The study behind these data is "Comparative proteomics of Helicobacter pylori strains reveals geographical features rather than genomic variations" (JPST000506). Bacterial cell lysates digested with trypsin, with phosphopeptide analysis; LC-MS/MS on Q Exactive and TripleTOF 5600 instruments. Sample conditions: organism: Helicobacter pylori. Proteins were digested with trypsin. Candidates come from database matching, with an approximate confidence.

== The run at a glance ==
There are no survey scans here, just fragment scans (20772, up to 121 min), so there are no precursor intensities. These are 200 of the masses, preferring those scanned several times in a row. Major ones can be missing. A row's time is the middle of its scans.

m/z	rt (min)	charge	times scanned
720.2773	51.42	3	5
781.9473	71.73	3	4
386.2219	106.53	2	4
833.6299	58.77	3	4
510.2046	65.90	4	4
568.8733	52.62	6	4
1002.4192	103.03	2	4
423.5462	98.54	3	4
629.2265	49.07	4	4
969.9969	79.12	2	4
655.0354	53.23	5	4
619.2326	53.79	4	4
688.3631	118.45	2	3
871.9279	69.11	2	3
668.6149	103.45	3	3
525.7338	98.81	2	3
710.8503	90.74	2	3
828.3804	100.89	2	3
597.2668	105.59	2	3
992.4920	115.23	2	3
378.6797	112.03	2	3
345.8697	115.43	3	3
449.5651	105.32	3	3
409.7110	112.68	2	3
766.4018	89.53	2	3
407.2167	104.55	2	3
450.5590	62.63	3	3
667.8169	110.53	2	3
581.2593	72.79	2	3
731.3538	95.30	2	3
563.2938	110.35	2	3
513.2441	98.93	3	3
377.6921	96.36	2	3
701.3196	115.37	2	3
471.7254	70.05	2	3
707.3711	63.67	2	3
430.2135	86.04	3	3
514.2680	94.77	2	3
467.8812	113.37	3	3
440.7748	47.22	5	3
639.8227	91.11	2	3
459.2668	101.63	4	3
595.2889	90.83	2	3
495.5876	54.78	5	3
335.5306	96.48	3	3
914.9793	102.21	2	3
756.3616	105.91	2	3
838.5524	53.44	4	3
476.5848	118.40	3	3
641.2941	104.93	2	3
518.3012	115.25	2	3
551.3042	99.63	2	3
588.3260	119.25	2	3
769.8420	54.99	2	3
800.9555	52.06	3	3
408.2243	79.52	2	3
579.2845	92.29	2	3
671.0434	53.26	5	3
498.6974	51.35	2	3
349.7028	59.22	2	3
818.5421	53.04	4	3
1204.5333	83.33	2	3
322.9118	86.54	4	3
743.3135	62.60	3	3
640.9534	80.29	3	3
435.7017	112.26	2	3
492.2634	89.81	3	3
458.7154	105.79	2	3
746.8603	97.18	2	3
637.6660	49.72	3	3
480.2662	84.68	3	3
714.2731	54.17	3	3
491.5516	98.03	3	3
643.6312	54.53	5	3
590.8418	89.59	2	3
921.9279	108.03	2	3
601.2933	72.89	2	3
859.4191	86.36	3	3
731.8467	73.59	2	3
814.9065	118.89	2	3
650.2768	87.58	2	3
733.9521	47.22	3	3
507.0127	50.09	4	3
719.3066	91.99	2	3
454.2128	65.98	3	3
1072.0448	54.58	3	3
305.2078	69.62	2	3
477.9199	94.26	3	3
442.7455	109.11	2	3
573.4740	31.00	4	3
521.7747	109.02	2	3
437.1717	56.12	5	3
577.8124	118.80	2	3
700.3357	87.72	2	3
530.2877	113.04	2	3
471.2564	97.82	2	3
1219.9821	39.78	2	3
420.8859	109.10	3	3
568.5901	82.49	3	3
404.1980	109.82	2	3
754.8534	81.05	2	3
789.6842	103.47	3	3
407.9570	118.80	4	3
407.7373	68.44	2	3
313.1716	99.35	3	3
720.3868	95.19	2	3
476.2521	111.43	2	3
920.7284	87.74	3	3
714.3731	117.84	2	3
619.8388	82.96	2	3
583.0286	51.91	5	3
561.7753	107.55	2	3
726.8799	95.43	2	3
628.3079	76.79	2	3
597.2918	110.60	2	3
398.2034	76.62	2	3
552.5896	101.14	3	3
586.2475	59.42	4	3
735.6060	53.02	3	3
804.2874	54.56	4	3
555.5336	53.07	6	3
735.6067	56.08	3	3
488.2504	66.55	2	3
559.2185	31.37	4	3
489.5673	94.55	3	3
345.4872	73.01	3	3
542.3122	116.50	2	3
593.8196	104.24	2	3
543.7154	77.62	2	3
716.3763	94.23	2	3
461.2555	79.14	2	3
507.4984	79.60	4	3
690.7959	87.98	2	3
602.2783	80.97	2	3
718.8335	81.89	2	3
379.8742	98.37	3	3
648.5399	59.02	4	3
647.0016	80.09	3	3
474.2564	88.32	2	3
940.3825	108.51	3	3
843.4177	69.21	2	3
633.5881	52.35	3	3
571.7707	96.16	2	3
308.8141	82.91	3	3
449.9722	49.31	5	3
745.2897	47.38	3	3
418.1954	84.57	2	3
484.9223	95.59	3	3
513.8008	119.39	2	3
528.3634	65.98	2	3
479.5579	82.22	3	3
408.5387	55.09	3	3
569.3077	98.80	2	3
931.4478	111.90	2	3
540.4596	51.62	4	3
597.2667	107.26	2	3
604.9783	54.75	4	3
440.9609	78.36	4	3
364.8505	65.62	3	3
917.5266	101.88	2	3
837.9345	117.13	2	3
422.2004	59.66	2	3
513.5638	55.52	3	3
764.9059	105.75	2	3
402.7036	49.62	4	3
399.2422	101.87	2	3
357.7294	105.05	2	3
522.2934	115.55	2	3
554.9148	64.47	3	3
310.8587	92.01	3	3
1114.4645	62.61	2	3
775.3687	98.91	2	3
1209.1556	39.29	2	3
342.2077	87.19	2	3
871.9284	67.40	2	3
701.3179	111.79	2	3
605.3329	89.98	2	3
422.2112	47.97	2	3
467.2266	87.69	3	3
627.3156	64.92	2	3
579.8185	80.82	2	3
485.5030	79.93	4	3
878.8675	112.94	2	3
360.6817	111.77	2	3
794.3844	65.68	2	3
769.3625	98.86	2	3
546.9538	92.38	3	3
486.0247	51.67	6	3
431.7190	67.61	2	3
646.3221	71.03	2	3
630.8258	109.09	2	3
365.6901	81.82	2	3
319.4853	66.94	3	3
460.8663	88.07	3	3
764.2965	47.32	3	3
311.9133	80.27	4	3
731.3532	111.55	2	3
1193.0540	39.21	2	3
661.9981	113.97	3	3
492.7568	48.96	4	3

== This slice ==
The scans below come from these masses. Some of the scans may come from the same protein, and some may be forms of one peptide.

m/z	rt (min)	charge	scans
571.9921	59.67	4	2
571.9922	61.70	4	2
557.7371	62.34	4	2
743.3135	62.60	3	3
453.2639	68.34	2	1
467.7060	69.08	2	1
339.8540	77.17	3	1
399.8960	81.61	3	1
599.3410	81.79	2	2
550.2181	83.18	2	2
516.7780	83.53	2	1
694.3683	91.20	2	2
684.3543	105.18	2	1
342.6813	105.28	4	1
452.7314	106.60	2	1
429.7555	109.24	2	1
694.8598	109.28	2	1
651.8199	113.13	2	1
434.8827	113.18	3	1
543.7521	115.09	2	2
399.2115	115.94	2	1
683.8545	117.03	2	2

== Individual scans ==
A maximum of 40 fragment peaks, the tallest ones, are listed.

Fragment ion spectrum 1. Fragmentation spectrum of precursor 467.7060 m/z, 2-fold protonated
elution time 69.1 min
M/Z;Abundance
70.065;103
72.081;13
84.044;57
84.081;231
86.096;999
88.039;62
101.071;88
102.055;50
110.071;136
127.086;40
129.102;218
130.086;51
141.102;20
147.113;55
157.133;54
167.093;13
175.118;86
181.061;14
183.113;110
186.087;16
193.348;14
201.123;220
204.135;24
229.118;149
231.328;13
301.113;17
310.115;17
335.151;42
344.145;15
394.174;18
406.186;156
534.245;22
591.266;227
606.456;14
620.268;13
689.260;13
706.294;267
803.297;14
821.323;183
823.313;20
Labelled peaks: 175.12 [y1 +R] | 335.15 [y2 +C[Carbamidomethyl]] | 406.19 [y3 +A] | 534.25 [y4 +Q] | 591.27 [y5 +G] | 706.29 [y6 +D] | 821.32 [y7 +D] | 229.12 [b2 +LD] | 344.15 [b3 +D] | 689.26 [y6-NH3] | 201.12 [a2] | 186.09 [internal-GQ] | 301.11 [internal-DGQ] | 84.04 [Q-NH3 immonium] | 86.10 [L/I immonium] | 88.04 [D immonium] | 101.07 [Q immonium]
Peptide: LDDGQAC[Carbamidomethyl]R
Reliability: high
Next best: nothing close

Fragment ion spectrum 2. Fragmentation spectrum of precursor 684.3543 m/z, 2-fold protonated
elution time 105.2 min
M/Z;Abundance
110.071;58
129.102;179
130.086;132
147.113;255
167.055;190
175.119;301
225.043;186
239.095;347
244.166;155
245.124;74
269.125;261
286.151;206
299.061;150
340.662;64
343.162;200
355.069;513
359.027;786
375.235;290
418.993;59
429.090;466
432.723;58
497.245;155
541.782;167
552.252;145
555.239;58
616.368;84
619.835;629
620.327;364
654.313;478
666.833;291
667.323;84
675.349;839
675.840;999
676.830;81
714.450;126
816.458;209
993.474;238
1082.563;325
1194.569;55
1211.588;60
Labelled peaks: 175.12 [y1 +R] | 375.24 [y3 +IS] | 816.46 [y7] | 1082.56 [y9 +HE] | 541.78 [y9(2+)] | 619.84 [y10(2+) +R] | 286.15 [b2 +ER] | 552.25 [b4 +HE] | 340.66 [b5(2+) +Q] | 432.72 [b7(2+) +IA] | 993.47 [b8 +E] | 497.25 [b8(2+)] | 245.12 [y2-NH3] | 269.13 [b2-NH3] | 675.35 [precursor-H2O(2+)] | 675.84 [precursor-NH3(2+)] | 110.07 [H immonium]
Peptide: ERHEQIAEISR
Reliability: high
Next best: nothing close

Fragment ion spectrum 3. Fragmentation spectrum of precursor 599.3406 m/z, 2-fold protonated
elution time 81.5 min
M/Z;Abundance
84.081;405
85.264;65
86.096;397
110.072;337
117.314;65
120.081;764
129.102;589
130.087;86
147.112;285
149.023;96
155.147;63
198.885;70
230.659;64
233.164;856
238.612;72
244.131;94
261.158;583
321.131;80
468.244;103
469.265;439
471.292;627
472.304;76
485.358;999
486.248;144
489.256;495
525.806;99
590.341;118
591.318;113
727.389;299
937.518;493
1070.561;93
Labelled peaks: 147.11 [y1 +K] | 471.29 [y4 +PIN] | 525.81 [y9(2+)] | 261.16 [b2 +FL] | 727.39 [b6] | 937.52 [b8 +PI] | 469.27 [b8(2+)] | 129.10 [y1-H2O] | 130.09 [y1-NH3] | 244.13 [y2-NH3] | 233.16 [a2] | 590.34 [precursor-H2O(2+)] | 84.08 [K-NH3 immonium] | 86.10 [L/I immonium] | 110.07 [H immonium] | 120.08 [F immonium]
Peptide: FLSNHKPINK
Reliability: high
Next best: nothing close

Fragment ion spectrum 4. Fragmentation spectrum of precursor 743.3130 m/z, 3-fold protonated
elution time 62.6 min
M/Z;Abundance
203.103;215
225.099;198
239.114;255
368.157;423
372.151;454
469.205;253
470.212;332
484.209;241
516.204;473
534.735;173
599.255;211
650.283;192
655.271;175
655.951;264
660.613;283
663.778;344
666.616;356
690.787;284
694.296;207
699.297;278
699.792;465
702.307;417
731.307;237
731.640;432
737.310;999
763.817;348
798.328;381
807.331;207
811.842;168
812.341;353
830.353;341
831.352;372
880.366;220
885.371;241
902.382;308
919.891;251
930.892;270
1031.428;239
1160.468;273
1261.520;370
Labelled peaks: 372.15 [y3 +HSE] | 516.20 [y5 +GS] | 702.31 [y7 +SV] | 831.35 [y8 +E] | 902.38 [y9 +A] | 1031.43 [y10 +E] | 1160.47 [y11 +E] | 1261.52 [y12 +T] | 699.79 [y13(2+) +H] | 811.84 [y15(2+) +SH] | 880.37 [y16(2+) +H] | 930.89 [y17(2+) +T] | 666.62 [y18(3+) +H] | 368.16 [b3 +TEH] | 469.21 [b4 +T] | 830.35 [b7 +HSH] | 484.21 [b8(2+) +H] | 534.74 [b9(2+) +T] | 599.26 [b10(2+) +E] | 663.78 [b11(2+) +E] | 699.30 [b12(2+) +A] | 763.82 [b13(2+) +E] | 807.33 [b14(2+) +S] | 885.37 [b16(2+) +VG] | 690.79 [y13-H2O(2+)] | 812.34 [b7-H2O] | 798.33 [b14-H2O(2+)] | 919.89 [b17-H2O(2+)] | 203.10 [a2] | 737.31 [precursor-H2O(3+)] | 225.10 [internal-HS] | 239.11 [internal-HT]
Peptide: TEHTHSHHTEEAESVGSHSE
Reliability: high
Next best: nothing close

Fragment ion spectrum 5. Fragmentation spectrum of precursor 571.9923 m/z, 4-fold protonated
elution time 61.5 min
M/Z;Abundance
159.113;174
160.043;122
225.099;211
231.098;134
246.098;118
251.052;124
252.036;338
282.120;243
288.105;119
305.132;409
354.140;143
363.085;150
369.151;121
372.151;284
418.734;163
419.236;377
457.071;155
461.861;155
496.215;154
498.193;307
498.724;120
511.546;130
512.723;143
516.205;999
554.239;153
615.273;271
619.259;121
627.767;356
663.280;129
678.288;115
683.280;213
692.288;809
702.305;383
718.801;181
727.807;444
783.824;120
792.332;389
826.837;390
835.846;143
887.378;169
Labelled peaks: 372.15 [y3 +HSE] | 516.21 [y5 +GS] | 615.27 [y6 +V] | 702.31 [y7 +S] | 231.10 [b2 +TE] | 663.28 [b5 +H[Carbamidomethyl]TH] | 887.38 [b7 +SH] | 512.72 [b8(2+) +H] | 627.77 [b10(2+) +TE] | 692.29 [b11(2+) +E] | 461.86 [b11(3+)] | 727.81 [b12(2+) +A] | 792.33 [b13(2+) +E] | 835.85 [b14(2+) +S] | 354.14 [y3-H2O] | 498.19 [y5-H2O] | 554.24 [b9-H2O(2+)] | 683.28 [b11-H2O(2+)] | 718.80 [b12-H2O(2+)] | 826.84 [b14-H2O(2+)] | 225.10 [internal-HS] | 282.12 [internal-GSH] | 369.15 [internal-GSHS]
Peptide: TEH[Carbamidomethyl]THSHHTEEAESVGSHSE
Reliability: very low
Next best: TEHTH[Carbamidomethyl]SHHTEEAESVGSHSE (very low); [Carbamidomethyl]-TEHTHSHHTEEAESVGSHSE (very low); TEHTHSH[Carbamidomethyl]HTEEAESVGSHSE (very low)
The fragments leave the site open.

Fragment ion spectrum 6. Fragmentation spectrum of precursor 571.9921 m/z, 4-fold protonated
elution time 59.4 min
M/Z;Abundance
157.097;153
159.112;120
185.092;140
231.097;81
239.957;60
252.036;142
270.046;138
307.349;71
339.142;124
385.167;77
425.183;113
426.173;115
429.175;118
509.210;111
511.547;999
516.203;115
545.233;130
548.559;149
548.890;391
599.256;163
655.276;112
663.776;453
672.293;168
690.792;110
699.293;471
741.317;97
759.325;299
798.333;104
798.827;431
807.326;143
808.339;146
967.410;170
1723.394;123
Labelled peaks: 429.18 [y3 +H[Carbamidomethyl]SE] | 516.20 [y4 +S] | 672.29 [y6 +VG] | 759.33 [y7 +S] | 231.10 [b2 +TE] | 967.41 [b8] | 599.26 [b10(2+) +TE] | 663.78 [b11(2+) +E] | 699.29 [b12(2+) +A] | 807.33 [b14(2+) +ES] | 741.32 [y7-H2O] | 798.33 [b14-H2O(2+)] | 339.14 [internal-GSH[Carbamidomethyl]] | 426.17 [internal-GSH[Carbamidomethyl]S]
Peptide: TEHTHSHHTEEAESVGSH[Carbamidomethyl]SE
Reliability: very low
Next best: TEHTHSHHTEEAESVGSHSE[Carbamidomethyl] (very low)
The fragments leave the site open.

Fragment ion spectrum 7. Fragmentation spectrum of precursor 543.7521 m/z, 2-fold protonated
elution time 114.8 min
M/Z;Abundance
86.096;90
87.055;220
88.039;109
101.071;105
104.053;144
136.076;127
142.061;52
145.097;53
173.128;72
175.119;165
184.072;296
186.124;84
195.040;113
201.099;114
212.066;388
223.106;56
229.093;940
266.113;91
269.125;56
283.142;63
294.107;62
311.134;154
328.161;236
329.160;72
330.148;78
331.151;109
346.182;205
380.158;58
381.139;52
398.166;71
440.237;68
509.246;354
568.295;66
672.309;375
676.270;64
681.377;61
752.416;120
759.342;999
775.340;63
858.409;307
Labelled peaks: 175.12 [y1 +R] | 346.18 [y3 +GN] | 509.25 [y4 +Y] | 672.31 [y5 +Y] | 759.34 [y6 +S] | 858.41 [y7 +V] | 229.09 [b2 +NN] | 328.16 [b3 +V] | 329.16 [y3-NH3] | 212.07 [b2-NH3] | 311.13 [b3-NH3] | 398.17 [b4-NH3] | 87.06 [a1] | 201.10 [a2] | 136.08 [Y immonium]
Peptide: NNVSYYGNR
Reliability: high
Next best: nothing close
Likely also present: M[Oxidation]DREQVVALQHQR [z=3] - 440.24 [y3] | 568.30 [y4] | 676.27 [b5] | 681.38 [y5] | 752.42 [y6] | 775.34 [b6]

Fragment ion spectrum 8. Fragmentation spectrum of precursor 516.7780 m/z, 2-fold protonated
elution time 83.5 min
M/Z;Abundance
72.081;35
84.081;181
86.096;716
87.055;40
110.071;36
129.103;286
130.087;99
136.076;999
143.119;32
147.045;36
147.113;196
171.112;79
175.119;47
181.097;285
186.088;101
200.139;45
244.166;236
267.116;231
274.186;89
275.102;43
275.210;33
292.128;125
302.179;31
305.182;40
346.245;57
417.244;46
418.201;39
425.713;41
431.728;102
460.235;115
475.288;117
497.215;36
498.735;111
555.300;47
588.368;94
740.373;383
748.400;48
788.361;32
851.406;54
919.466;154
Labelled peaks: 147.11 [y1 +K] | 275.21 [y2 +K] | 346.25 [y3 +A] | 475.29 [y4 +E] | 588.37 [y5 +L] | 748.40 [y6 +C[Carbamidomethyl]] | 431.73 [y7(2+) +N] | 919.47 [y8 +G] | 460.24 [y8(2+)] | 171.11 [b2 +LG] | 129.10 [y1-H2O] | 130.09 [y1-NH3] | 143.12 [a2] | 84.08 [K-NH3 immonium] | 86.10 [L/I immonium] | 87.06 [N immonium]
Peptide: LGNC[Carbamidomethyl]LEAKK
Reliability: high
Next best: nothing close

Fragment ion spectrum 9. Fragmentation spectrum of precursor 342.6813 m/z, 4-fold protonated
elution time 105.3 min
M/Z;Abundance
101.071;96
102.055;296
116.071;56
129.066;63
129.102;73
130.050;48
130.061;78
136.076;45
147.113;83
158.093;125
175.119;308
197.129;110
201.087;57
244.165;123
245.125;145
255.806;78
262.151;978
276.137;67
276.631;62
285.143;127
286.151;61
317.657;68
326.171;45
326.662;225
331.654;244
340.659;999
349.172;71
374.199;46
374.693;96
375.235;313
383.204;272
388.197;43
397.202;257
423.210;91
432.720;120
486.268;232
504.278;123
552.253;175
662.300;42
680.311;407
The same neutral mass as scan 2, in a different charge state and at about the same time. Shared peaks include that scan's b2, b4, b5(2+), b7(2+), y1 and y3.
Labelled peaks: 175.12 [y1 +R] | 262.15 [y2 +S] | 375.24 [y3 +I] | 504.28 [y4 +E] | 286.15 [b2 +ER] | 423.21 [b3 +H] | 552.25 [b4 +E] | 276.63 [b4(2+)] | 680.31 [b5 +Q] | 340.66 [b5(2+)] | 397.20 [b6(2+) +I] | 432.72 [b7(2+) +A] | 158.09 [y1-NH3] | 245.13 [y2-NH3] | 486.27 [y4-H2O] | 662.30 [b5-H2O] | 331.65 [b5-H2O(2+)] | 388.20 [b6-H2O(2+)] | 102.06 [a1] | 201.09 [internal-AE] | 101.07 [Q immonium]
Peptide: ERHEQIAEISR
Reliability: high
Next best: nothing close

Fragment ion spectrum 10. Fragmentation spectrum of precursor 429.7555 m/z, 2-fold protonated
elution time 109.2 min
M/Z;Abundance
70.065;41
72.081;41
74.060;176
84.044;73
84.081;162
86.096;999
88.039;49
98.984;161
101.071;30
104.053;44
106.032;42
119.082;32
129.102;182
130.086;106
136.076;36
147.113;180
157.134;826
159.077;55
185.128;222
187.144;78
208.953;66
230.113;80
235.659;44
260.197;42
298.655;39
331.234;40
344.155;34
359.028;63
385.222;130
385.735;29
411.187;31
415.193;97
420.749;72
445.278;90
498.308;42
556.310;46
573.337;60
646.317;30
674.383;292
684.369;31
Labelled peaks: 147.11 [y1 +K] | 260.20 [y2 +I] | 331.23 [y3 +A] | 445.28 [y4 +N] | 573.34 [y5 +Q] | 129.10 [y1-H2O] | 130.09 [y1-NH3] | 556.31 [y5-NH3] | 74.06 [a1] | 420.75 [precursor-H2O(2+)] | 84.04 [Q-NH3 immonium] | 84.08 [K-NH3 immonium] | 86.10 [L/I immonium] | 101.07 [Q immonium]
Peptide: TAIQNAIK
Reliability: fairly high
Next best: nothing close

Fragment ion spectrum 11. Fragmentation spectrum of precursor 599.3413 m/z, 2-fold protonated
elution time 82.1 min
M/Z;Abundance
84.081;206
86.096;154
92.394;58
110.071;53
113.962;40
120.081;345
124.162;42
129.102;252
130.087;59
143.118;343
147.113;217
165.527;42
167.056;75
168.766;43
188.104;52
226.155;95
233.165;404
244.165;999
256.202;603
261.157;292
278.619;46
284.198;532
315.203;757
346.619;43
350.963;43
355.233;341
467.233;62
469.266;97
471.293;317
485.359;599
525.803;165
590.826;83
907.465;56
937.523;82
The same precursor as scan 3. Recurring here: scan 3's b2, b8, b8(2+), y1, y4 and y9(2+).
Labelled peaks: 147.11 [y1 +K] | 471.29 [y4 +PIN] | 525.80 [y9(2+)] | 261.16 [b2 +FL] | 937.52 [b8] | 469.27 [b8(2+)] | 129.10 [y1-H2O] | 130.09 [y1-NH3] | 233.17 [a2] | 590.83 [precursor-NH3(2+)] | 467.23 [internal-SNHK] | 84.08 [K-NH3 immonium] | 86.10 [L/I immonium] | 110.07 [H immonium] | 120.08 [F immonium]
Peptide: FLSNHKPINK
Reliability: high
Next best: nothing close

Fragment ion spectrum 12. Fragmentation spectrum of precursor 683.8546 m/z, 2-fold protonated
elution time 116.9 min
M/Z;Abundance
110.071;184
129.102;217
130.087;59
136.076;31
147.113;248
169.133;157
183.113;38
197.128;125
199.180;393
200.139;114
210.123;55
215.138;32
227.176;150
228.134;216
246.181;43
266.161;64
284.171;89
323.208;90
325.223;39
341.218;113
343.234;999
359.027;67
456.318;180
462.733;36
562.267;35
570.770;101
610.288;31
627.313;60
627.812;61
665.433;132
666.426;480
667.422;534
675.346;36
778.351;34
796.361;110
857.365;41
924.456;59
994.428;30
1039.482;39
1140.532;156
Labelled peaks: 147.11 [y1 +K] | 284.17 [y2 +H] | 796.36 [y6] | 924.46 [y7 +K] | 462.73 [y7(2+)] | 1039.48 [y8 +D] | 1140.53 [y9 +T] | 570.77 [y9(2+)] | 627.31 [y10(2+) +I] | 227.18 [b2 +II] | 129.10 [y1-H2O] | 130.09 [y1-NH3] | 266.16 [y2-H2O] | 778.35 [y6-H2O] | 199.18 [a2] | 675.35 [precursor-NH3(2+)] | 110.07 [H immonium] | 136.08 [Y immonium] | 627.81 [y10(2+)+i]
Peptide: IITDKGEYYHK
Reliability: high
Next best: nothing close

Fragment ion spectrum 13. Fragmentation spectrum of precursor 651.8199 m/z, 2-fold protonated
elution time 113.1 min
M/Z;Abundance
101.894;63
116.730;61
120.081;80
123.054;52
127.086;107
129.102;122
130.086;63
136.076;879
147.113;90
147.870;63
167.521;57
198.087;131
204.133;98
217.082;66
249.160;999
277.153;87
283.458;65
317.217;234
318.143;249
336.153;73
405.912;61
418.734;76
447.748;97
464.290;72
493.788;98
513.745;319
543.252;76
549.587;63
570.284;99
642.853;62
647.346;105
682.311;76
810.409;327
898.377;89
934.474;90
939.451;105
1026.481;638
Labelled peaks: 147.11 [y1 +K] | 647.35 [y5] | 810.41 [y6 +Y] | 939.45 [y7 +E] | 1026.48 [y8 +S] | 513.75 [y8(2+)] | 570.28 [y9(2+) +L] | 277.15 [b2 +YL] | 129.10 [y1-H2O] | 130.09 [y1-NH3] | 249.16 [a2] | 217.08 [internal-SE] | 136.08 [Y immonium]
Peptide: YLSEYQESRK
Reliability: high
Next best: nothing close

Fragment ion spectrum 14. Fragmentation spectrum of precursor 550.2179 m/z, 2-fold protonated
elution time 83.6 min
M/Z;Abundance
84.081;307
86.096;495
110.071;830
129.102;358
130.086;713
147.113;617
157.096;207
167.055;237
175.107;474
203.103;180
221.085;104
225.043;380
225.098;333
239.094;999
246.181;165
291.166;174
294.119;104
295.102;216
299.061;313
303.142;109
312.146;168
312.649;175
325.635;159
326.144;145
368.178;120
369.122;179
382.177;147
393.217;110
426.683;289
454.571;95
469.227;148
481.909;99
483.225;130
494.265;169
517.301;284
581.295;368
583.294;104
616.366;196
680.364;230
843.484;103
Labelled peaks: no ion series assigned
Peptide: unknown

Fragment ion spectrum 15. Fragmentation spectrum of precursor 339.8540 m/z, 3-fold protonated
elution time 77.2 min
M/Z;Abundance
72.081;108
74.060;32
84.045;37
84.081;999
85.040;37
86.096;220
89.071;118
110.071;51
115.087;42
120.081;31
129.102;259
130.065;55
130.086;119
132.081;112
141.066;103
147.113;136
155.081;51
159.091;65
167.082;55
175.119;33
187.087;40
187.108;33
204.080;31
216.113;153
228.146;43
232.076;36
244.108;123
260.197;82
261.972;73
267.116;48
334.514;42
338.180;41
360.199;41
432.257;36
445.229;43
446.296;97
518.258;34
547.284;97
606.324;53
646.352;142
Labelled peaks: 147.11 [y1 +K] | 74.06 [y1(2+)] | 432.26 [y3 +RE] | 547.28 [y4 +D] | 646.35 [y5 +V] | 445.23 [y7(2+) +GW] | 129.10 [y1-H2O] | 130.09 [y1-NH3] | 72.08 [V immonium] | 84.05 [E-H2O immonium] | 84.08 [K-NH3 immonium] | 159.09 [W immonium]
Peptide: KGWVDREK
Reliability: high
Next best: nothing close

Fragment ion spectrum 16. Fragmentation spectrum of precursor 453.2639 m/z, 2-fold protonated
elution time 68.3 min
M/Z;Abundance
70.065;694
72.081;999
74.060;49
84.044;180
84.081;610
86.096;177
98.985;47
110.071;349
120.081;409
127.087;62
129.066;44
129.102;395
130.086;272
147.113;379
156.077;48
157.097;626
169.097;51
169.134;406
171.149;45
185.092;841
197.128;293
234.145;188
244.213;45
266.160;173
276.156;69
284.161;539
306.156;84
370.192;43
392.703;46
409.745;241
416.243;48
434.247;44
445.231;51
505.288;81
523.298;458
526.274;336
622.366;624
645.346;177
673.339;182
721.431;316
Labelled peaks: 147.11 [y1 +K] | 523.30 [y5] | 721.43 [y7 +VV] | 409.75 [y8(2+) +P] | 185.09 [b2 +SP] | 284.16 [b3 +V] | 129.10 [y1-H2O] | 130.09 [y1-NH3] | 266.16 [y2-H2O] | 434.25 [y4-H2O] | 157.10 [a2] | 169.10 [internal-AP] | 169.13 [internal-PV-CO] | 197.13 [internal-PV] | 306.16 [internal-PAH] | 70.07 [P immonium] | 72.08 [V immonium] | 84.08 [K-NH3 immonium] | 110.07 [H immonium]
Peptide: SPVVAPAHK
Reliability: high
Next best: nothing close

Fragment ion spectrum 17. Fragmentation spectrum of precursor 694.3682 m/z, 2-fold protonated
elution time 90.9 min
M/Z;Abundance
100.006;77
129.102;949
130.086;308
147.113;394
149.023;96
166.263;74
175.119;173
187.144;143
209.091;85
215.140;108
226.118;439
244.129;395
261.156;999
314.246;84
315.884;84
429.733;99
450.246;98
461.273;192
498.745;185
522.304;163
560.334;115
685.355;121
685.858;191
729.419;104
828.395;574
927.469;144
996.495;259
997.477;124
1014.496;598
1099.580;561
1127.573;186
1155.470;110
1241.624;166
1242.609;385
Labelled peaks: 147.11 [y1 +K] | 261.16 [y2 +N] | 461.27 [y4 +SI] | 560.33 [y5 +V] | 215.14 [b2 +IT] | 828.40 [b7] | 927.47 [b8 +V] | 1014.50 [b9 +S] | 1127.57 [b10 +I] | 1241.62 [b11 +N] | 129.10 [y1-H2O] | 130.09 [y1-NH3] | 244.13 [y2-NH3] | 996.50 [b9-H2O] | 997.48 [b9-NH3] | 498.75 [b9-H2O(2+)] | 187.14 [a2] | 1099.58 [a10] | 685.36 [precursor-H2O(2+)] | 685.86 [precursor-NH3(2+)]
Peptide: ITNNRNDVSINK
Reliability: high
Next best: nothing close

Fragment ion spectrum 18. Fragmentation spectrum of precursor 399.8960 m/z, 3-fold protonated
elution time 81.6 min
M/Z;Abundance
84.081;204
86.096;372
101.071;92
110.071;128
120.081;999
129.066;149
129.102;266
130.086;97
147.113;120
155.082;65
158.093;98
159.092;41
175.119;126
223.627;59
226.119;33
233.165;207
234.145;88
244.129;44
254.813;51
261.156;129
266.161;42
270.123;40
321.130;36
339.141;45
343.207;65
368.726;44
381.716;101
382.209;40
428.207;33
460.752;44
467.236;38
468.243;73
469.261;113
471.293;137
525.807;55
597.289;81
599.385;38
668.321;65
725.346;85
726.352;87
The same neutral mass as scan 3, in a different charge state and at about the same time. Recurring here: scan 3's b2, b8(2+), y1, y4 and y9(2+).
Labelled peaks: 147.11 [y1 +K] | 471.29 [y4 +PIN] | 599.39 [y5 +K] | 368.73 [y6(2+) +H] | 525.81 [y9(2+) +LSN] | 261.16 [b2 +FL] | 469.26 [b8(2+)] | 129.10 [y1-H2O] | 130.09 [y1-NH3] | 244.13 [y2-NH3] | 460.75 [b8-NH3(2+)] | 233.17 [a2] | 266.16 [internal-HK] | 321.13 [internal-SNH-H2O] | 339.14 [internal-SNH] | 467.24 [internal-SNHK] | 84.08 [K-NH3 immonium] | 86.10 [L/I immonium] | 110.07 [H immonium] | 120.08 [F immonium]
Peptide: FLSNHKPINK
Reliability: high
Next best: nothing close
Likely also present: AGAESFSK [z=2] - 129.07 [b2] | 234.15 [y2] | 468.24 [y4] | 597.29 [y5] | 668.32 [y6] | 725.35 [y7]

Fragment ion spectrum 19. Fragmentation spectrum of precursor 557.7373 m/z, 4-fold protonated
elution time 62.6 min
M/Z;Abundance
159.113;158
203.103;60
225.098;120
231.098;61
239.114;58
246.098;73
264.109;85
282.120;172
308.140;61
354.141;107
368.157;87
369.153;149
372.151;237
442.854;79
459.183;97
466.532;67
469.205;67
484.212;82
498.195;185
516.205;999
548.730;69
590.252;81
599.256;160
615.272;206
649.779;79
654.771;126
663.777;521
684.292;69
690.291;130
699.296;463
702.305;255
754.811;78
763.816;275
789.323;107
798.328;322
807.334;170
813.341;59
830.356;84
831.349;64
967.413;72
The same neutral mass as scan 4, in a different charge state and at about the same time. Shared peaks include scan 4's b11(2+), b12(2+), b13(2+), b14(2+), y3, y5, y7 and y8.
Labelled peaks: 372.15 [y3 +HSE] | 459.18 [y4 +S] | 516.21 [y5 +G] | 615.27 [y6 +V] | 308.14 [y6(2+)] | 702.31 [y7 +S] | 831.35 [y8 +E] | 231.10 [b2 +TE] | 368.16 [b3 +H] | 469.21 [b4 +T] | 830.36 [b7 +HSH] | 967.41 [b8 +H] | 484.21 [b8(2+)] | 599.26 [b10(2+) +TE] | 663.78 [b11(2+) +E] | 442.85 [b11(3+)] | 699.30 [b12(2+) +A] | 466.53 [b12(3+)] | 763.82 [b13(2+) +E] | 807.33 [b14(2+) +S] | 354.14 [y3-H2O] | 498.20 [y5-H2O] | 684.29 [y7-H2O] | 813.34 [y8-H2O] | 590.25 [b10-H2O(2+)] | 654.77 [b11-H2O(2+)] | 690.29 [b12-H2O(2+)] | 754.81 [b13-H2O(2+)] | 798.33 [b14-H2O(2+)] | 203.10 [a2] | 225.10 [internal-HS] | 239.11 [internal-HT] | 264.11 [internal-GSH-H2O] | 282.12 [internal-GSH] | 369.15 [internal-GSHS]
Peptide: TEHTHSHHTEEAESVGSHSE
Reliability: high
Next best: nothing close

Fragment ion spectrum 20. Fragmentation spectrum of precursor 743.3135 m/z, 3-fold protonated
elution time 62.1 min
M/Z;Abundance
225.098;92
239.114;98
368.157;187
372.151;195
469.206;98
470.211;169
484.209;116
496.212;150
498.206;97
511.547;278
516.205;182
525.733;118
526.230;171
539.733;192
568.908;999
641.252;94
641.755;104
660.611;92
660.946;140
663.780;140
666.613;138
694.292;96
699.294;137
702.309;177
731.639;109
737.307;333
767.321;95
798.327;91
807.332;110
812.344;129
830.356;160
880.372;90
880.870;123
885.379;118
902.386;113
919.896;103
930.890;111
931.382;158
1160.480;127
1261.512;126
Same neutral mass as scan 19, in a different charge state. Shared peaks include that scan's b7, b8(2+), b11(2+), b12(2+), b14(2+), y3, y5 and y7.
Labelled peaks: 372.15 [y3 +HSE] | 516.21 [y5 +GS] | 702.31 [y7 +SV] | 902.39 [y9 +AE] | 1160.48 [y11 +EE] | 1261.51 [y12 +T] | 880.37 [y16(2+)] | 930.89 [y17(2+) +T] | 666.61 [y18(3+) +H] | 368.16 [b3 +TEH] | 469.21 [b4 +T] | 830.36 [b7 +HSH] | 484.21 [b8(2+) +H] | 663.78 [b11(2+) +TEE] | 699.29 [b12(2+) +A] | 807.33 [b14(2+) +ES] | 885.38 [b16(2+) +VG] | 812.34 [b7-H2O] | 525.73 [b9-H2O(2+)] | 798.33 [b14-H2O(2+)] | 919.90 [b17-H2O(2+)] | 737.31 [precursor-H2O(3+)] | 225.10 [internal-HS] | 239.11 [internal-HT] | 880.87 [y16(2+)+i]
Peptide: TEHTHSHHTEEAESVGSHSE
Reliability: high
Next best: nothing close

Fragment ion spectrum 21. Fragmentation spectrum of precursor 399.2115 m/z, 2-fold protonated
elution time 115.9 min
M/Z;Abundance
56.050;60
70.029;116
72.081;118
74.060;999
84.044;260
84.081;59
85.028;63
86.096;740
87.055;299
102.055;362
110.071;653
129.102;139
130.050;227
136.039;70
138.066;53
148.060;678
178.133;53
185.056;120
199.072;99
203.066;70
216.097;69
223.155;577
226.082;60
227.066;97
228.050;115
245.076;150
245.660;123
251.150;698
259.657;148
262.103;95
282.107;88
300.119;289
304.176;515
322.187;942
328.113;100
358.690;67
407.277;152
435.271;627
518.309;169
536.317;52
Labelled peaks: 148.06 [y1 +E] | 262.10 [y2 +N] | 251.15 [b2 +HI] | 322.19 [b3 +A] | 435.27 [b4 +L] | 536.32 [b5 +T] | 130.05 [y1-H2O] | 245.08 [y2-NH3] | 304.18 [b3-H2O] | 518.31 [b5-H2O] | 259.66 [b5-H2O(2+)] | 223.16 [a2] | 407.28 [a4] | 216.10 [internal-TN] | 74.06 [T immonium] | 84.04 [E-H2O immonium] | 86.10 [L/I immonium] | 87.06 [N immonium] | 102.06 [E immonium] | 110.07 [H immonium]
Peptide: HIALTNE
Reliability: high
Next best: nothing close

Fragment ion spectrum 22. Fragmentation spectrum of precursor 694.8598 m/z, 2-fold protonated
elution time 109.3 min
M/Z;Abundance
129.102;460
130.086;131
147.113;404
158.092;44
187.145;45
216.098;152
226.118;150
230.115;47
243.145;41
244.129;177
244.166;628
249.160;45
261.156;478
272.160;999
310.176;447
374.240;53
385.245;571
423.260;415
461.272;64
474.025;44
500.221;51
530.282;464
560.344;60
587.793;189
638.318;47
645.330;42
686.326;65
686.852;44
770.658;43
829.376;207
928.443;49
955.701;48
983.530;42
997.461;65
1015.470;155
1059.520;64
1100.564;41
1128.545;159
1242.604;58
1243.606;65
Against scan 17, the neutral mass is about 0.98 Da heavier. Recurring here: scan 17's y1, y2, y4 and y5. Shifted by that mass: that scan's b7 to 829.38, b8 to 928.44, b9 to 1015.47, b10 to 1128.55, b11 to 1242.60.
Labelled peaks: 147.11 [y1 +K] | 261.16 [y2 +N] | 374.24 [y3 +I] | 461.27 [y4 +S] | 560.34 [y5 +V] | 530.28 [y9(2+)] | 587.79 [y10(2+) +N[Deamidated]] | 638.32 [y11(2+) +T] | 829.38 [b7] | 928.44 [b8 +V] | 1015.47 [b9 +S] | 1128.55 [b10 +I] | 1242.60 [b11 +N] | 129.10 [y1-H2O] | 130.09 [y1-NH3] | 243.15 [y2-H2O] | 244.13 [y2-NH3] | 997.46 [b9-H2O] | 187.15 [a2] | 1100.56 [a10] | 500.22 [internal-N[Deamidated]NRN] | 1243.61 [b11+i]
Peptide: ITN[Deamidated]NRNDVSINK
Reliability: medium
Next best: ITNNRN[Deamidated]DVSINK (very low); ITNN[Deamidated]RNDVSINK (very low)
The fragments leave the site open.

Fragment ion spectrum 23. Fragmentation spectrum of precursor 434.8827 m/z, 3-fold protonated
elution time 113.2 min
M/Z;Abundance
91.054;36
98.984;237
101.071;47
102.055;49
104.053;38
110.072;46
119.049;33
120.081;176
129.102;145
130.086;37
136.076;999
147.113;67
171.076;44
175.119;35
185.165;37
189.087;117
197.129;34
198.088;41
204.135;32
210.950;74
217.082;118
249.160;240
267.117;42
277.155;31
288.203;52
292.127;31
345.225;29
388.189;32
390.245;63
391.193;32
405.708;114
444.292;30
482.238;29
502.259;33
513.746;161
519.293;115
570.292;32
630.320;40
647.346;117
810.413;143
The same neutral mass as scan 13, at another charge and at about the same time. Recurring here: scan 13's b2, y1, y5, y6, y8(2+) and y9(2+).
Labelled peaks: 147.11 [y1 +K] | 390.25 [y3 +SR] | 519.29 [y4 +E] | 647.35 [y5 +Q] | 810.41 [y6 +Y] | 405.71 [y6(2+)] | 513.75 [y8(2+) +SE] | 570.29 [y9(2+) +L] | 277.16 [b2 +YL] | 129.10 [y1-H2O] | 130.09 [y1-NH3] | 502.26 [y4-NH3] | 630.32 [y5-NH3] | 249.16 [a2] | 189.09 [internal-SE-CO] | 217.08 [internal-SE] | 292.13 [internal-YQ] | 101.07 [Q immonium] | 102.06 [E immonium] | 136.08 [Y immonium]
Peptide: YLSEYQESRK
Reliability: high
Next best: nothing close

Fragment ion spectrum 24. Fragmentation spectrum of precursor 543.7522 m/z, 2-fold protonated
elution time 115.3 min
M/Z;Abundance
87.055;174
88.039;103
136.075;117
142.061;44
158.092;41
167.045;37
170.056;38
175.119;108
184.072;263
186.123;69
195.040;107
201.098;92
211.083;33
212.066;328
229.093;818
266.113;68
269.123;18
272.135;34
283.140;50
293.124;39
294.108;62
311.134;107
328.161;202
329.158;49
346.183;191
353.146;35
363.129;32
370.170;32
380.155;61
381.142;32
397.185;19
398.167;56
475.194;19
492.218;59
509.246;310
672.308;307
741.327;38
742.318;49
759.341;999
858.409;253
The same precursor as scan 7. The peaks in common include scan 7's b2, b3, y1, y3, y4, y5, y6 and y7.
Labelled peaks: 175.12 [y1 +R] | 346.18 [y3 +GN] | 509.25 [y4 +Y] | 672.31 [y5 +Y] | 759.34 [y6 +S] | 858.41 [y7 +V] | 229.09 [b2 +NN] | 328.16 [b3 +V] | 158.09 [y1-NH3] | 272.14 [y2-NH3] | 329.16 [y3-NH3] | 492.22 [y4-NH3] | 742.32 [y6-NH3] | 211.08 [b2-H2O] | 212.07 [b2-NH3] | 311.13 [b3-NH3] | 397.19 [b4-H2O] | 398.17 [b4-NH3] | 87.06 [a1] | 201.10 [a2] | 136.08 [Y immonium]
Peptide: NNVSYYGNR
Reliability: high
Next best: nothing close

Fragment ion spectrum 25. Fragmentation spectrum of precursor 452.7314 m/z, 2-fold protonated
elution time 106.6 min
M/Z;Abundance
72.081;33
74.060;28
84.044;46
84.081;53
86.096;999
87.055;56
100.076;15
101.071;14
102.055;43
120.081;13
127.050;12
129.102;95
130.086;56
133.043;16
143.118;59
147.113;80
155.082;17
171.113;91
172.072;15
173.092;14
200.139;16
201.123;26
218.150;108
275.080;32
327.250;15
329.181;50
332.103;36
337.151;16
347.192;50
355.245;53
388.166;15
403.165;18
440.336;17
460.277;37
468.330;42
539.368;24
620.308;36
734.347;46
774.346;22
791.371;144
Relative to scan 8, this peptide measures about 128.09 Da lighter. The peaks in common include that scan's b2 and y1. Shifted by that mass: scan 8's y3 to 218.15 (y2 here), y4 to 347.19 (y3 here), y5 to 460.28 (y4 here), y6 to 620.31 (y5 here), y8 to 791.37 (y7 here).
Labelled peaks: 147.11 [y1 +K] | 218.15 [y2 +A] | 347.19 [y3 +E] | 460.28 [y4 +L] | 620.31 [y5 +C[Carbamidomethyl]] | 734.35 [y6 +N] | 791.37 [y7 +G] | 171.11 [b2 +LG] | 129.10 [y1-H2O] | 130.09 [y1-NH3] | 200.14 [y2-H2O] | 201.12 [y2-NH3] | 329.18 [y3-H2O] | 774.35 [y7-NH3] | 143.12 [a2] | 172.07 [internal-GN] | 275.08 [internal-NC[Carbamidomethyl]] | 332.10 [internal-GNC[Carbamidomethyl]] | 388.17 [internal-NC[Carbamidomethyl]L] | 403.17 [internal-C[Carbamidomethyl]LE] | 84.04 [E-H2O immonium] | 84.08 [K-NH3 immonium] | 86.10 [L/I immonium] | 87.06 [N immonium] | 102.06 [E immonium] | 133.04 [C(cam) immonium]
Peptide: LGNC[Carbamidomethyl]LEAK
Reliability: high
Next best: nothing close

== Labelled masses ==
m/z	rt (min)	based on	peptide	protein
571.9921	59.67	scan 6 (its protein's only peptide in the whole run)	TEHTHSHHTEEAESVGSH[Carbamidomethyl]SE (only a guess)	rpsF, if the peptide is right (rests on one peptide)
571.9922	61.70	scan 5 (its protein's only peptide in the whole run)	TEH[Carbamidomethyl]THSHHTEEAESVGSHSE (only a guess)	rpsF, if the peptide is right (rests on one peptide)
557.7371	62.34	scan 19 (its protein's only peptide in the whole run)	TEHTHSHHTEEAESVGSHSE	rpsF (rests on one peptide)
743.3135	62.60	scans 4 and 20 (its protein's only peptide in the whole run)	TEHTHSHHTEEAESVGSHSE	rpsF (rests on one peptide)
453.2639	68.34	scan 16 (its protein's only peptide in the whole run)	SPVVAPAHK	Cytochrome bc complex cytochrome b subunit (A0AAW8XF19) (rests on one peptide)
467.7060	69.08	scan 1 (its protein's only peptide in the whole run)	LDDGQAC[Carbamidomethyl]R	hcpE (rests on one peptide)
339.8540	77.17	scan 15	KGWVDREK	MnmA/TRMU family protein (A0AAE7P5P1)
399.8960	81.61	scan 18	FLSNHKPINK	topA
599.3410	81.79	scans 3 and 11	FLSNHKPINK	topA
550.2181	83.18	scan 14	unassigned	-
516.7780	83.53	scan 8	LGNC[Carbamidomethyl]LEAKK	ATP-dependent nuclease subunit B (A0ABD7CC44)
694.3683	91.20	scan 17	ITNNRNDVSINK	ATP-dependent nuclease subunit B (A0ABD7CC44)
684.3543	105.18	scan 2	ERHEQIAEISR	dnaB
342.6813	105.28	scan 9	ERHEQIAEISR	dnaB
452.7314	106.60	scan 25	LGNC[Carbamidomethyl]LEAK	ATP-dependent nuclease subunit B (A0ABD7CC44)
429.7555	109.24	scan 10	TAIQNAIK	aroC
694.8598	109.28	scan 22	ITN[Deamidated]NRNDVSINK (site uncertain)	ATP-dependent nuclease subunit B (A0ABD7CC44)
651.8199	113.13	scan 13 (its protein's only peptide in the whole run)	YLSEYQESRK	hemE (rests on one peptide)
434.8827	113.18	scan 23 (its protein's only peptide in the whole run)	YLSEYQESRK	hemE (rests on one peptide)
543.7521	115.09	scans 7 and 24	NNVSYYGNR	SabA N-terminal extracellular adhesion domain-containing protein (A0A496JCS2)
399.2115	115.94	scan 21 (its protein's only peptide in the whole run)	HIALTNE	Uncharacterized protein (A0A7K1NZN5) (rests on one peptide)
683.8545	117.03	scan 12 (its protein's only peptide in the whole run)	IITDKGEYYHK	Uncharacterized protein (A0ABD4B5Y1) (rests on one peptide)

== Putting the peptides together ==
- Scans 8, 17, 22 and 25: 3 peptides of ATP-dependent nuclease subunit B (HGK51_01415, A0ABD7CC44). These scans cover residues 90-101 and 394-402 of its 430 residues.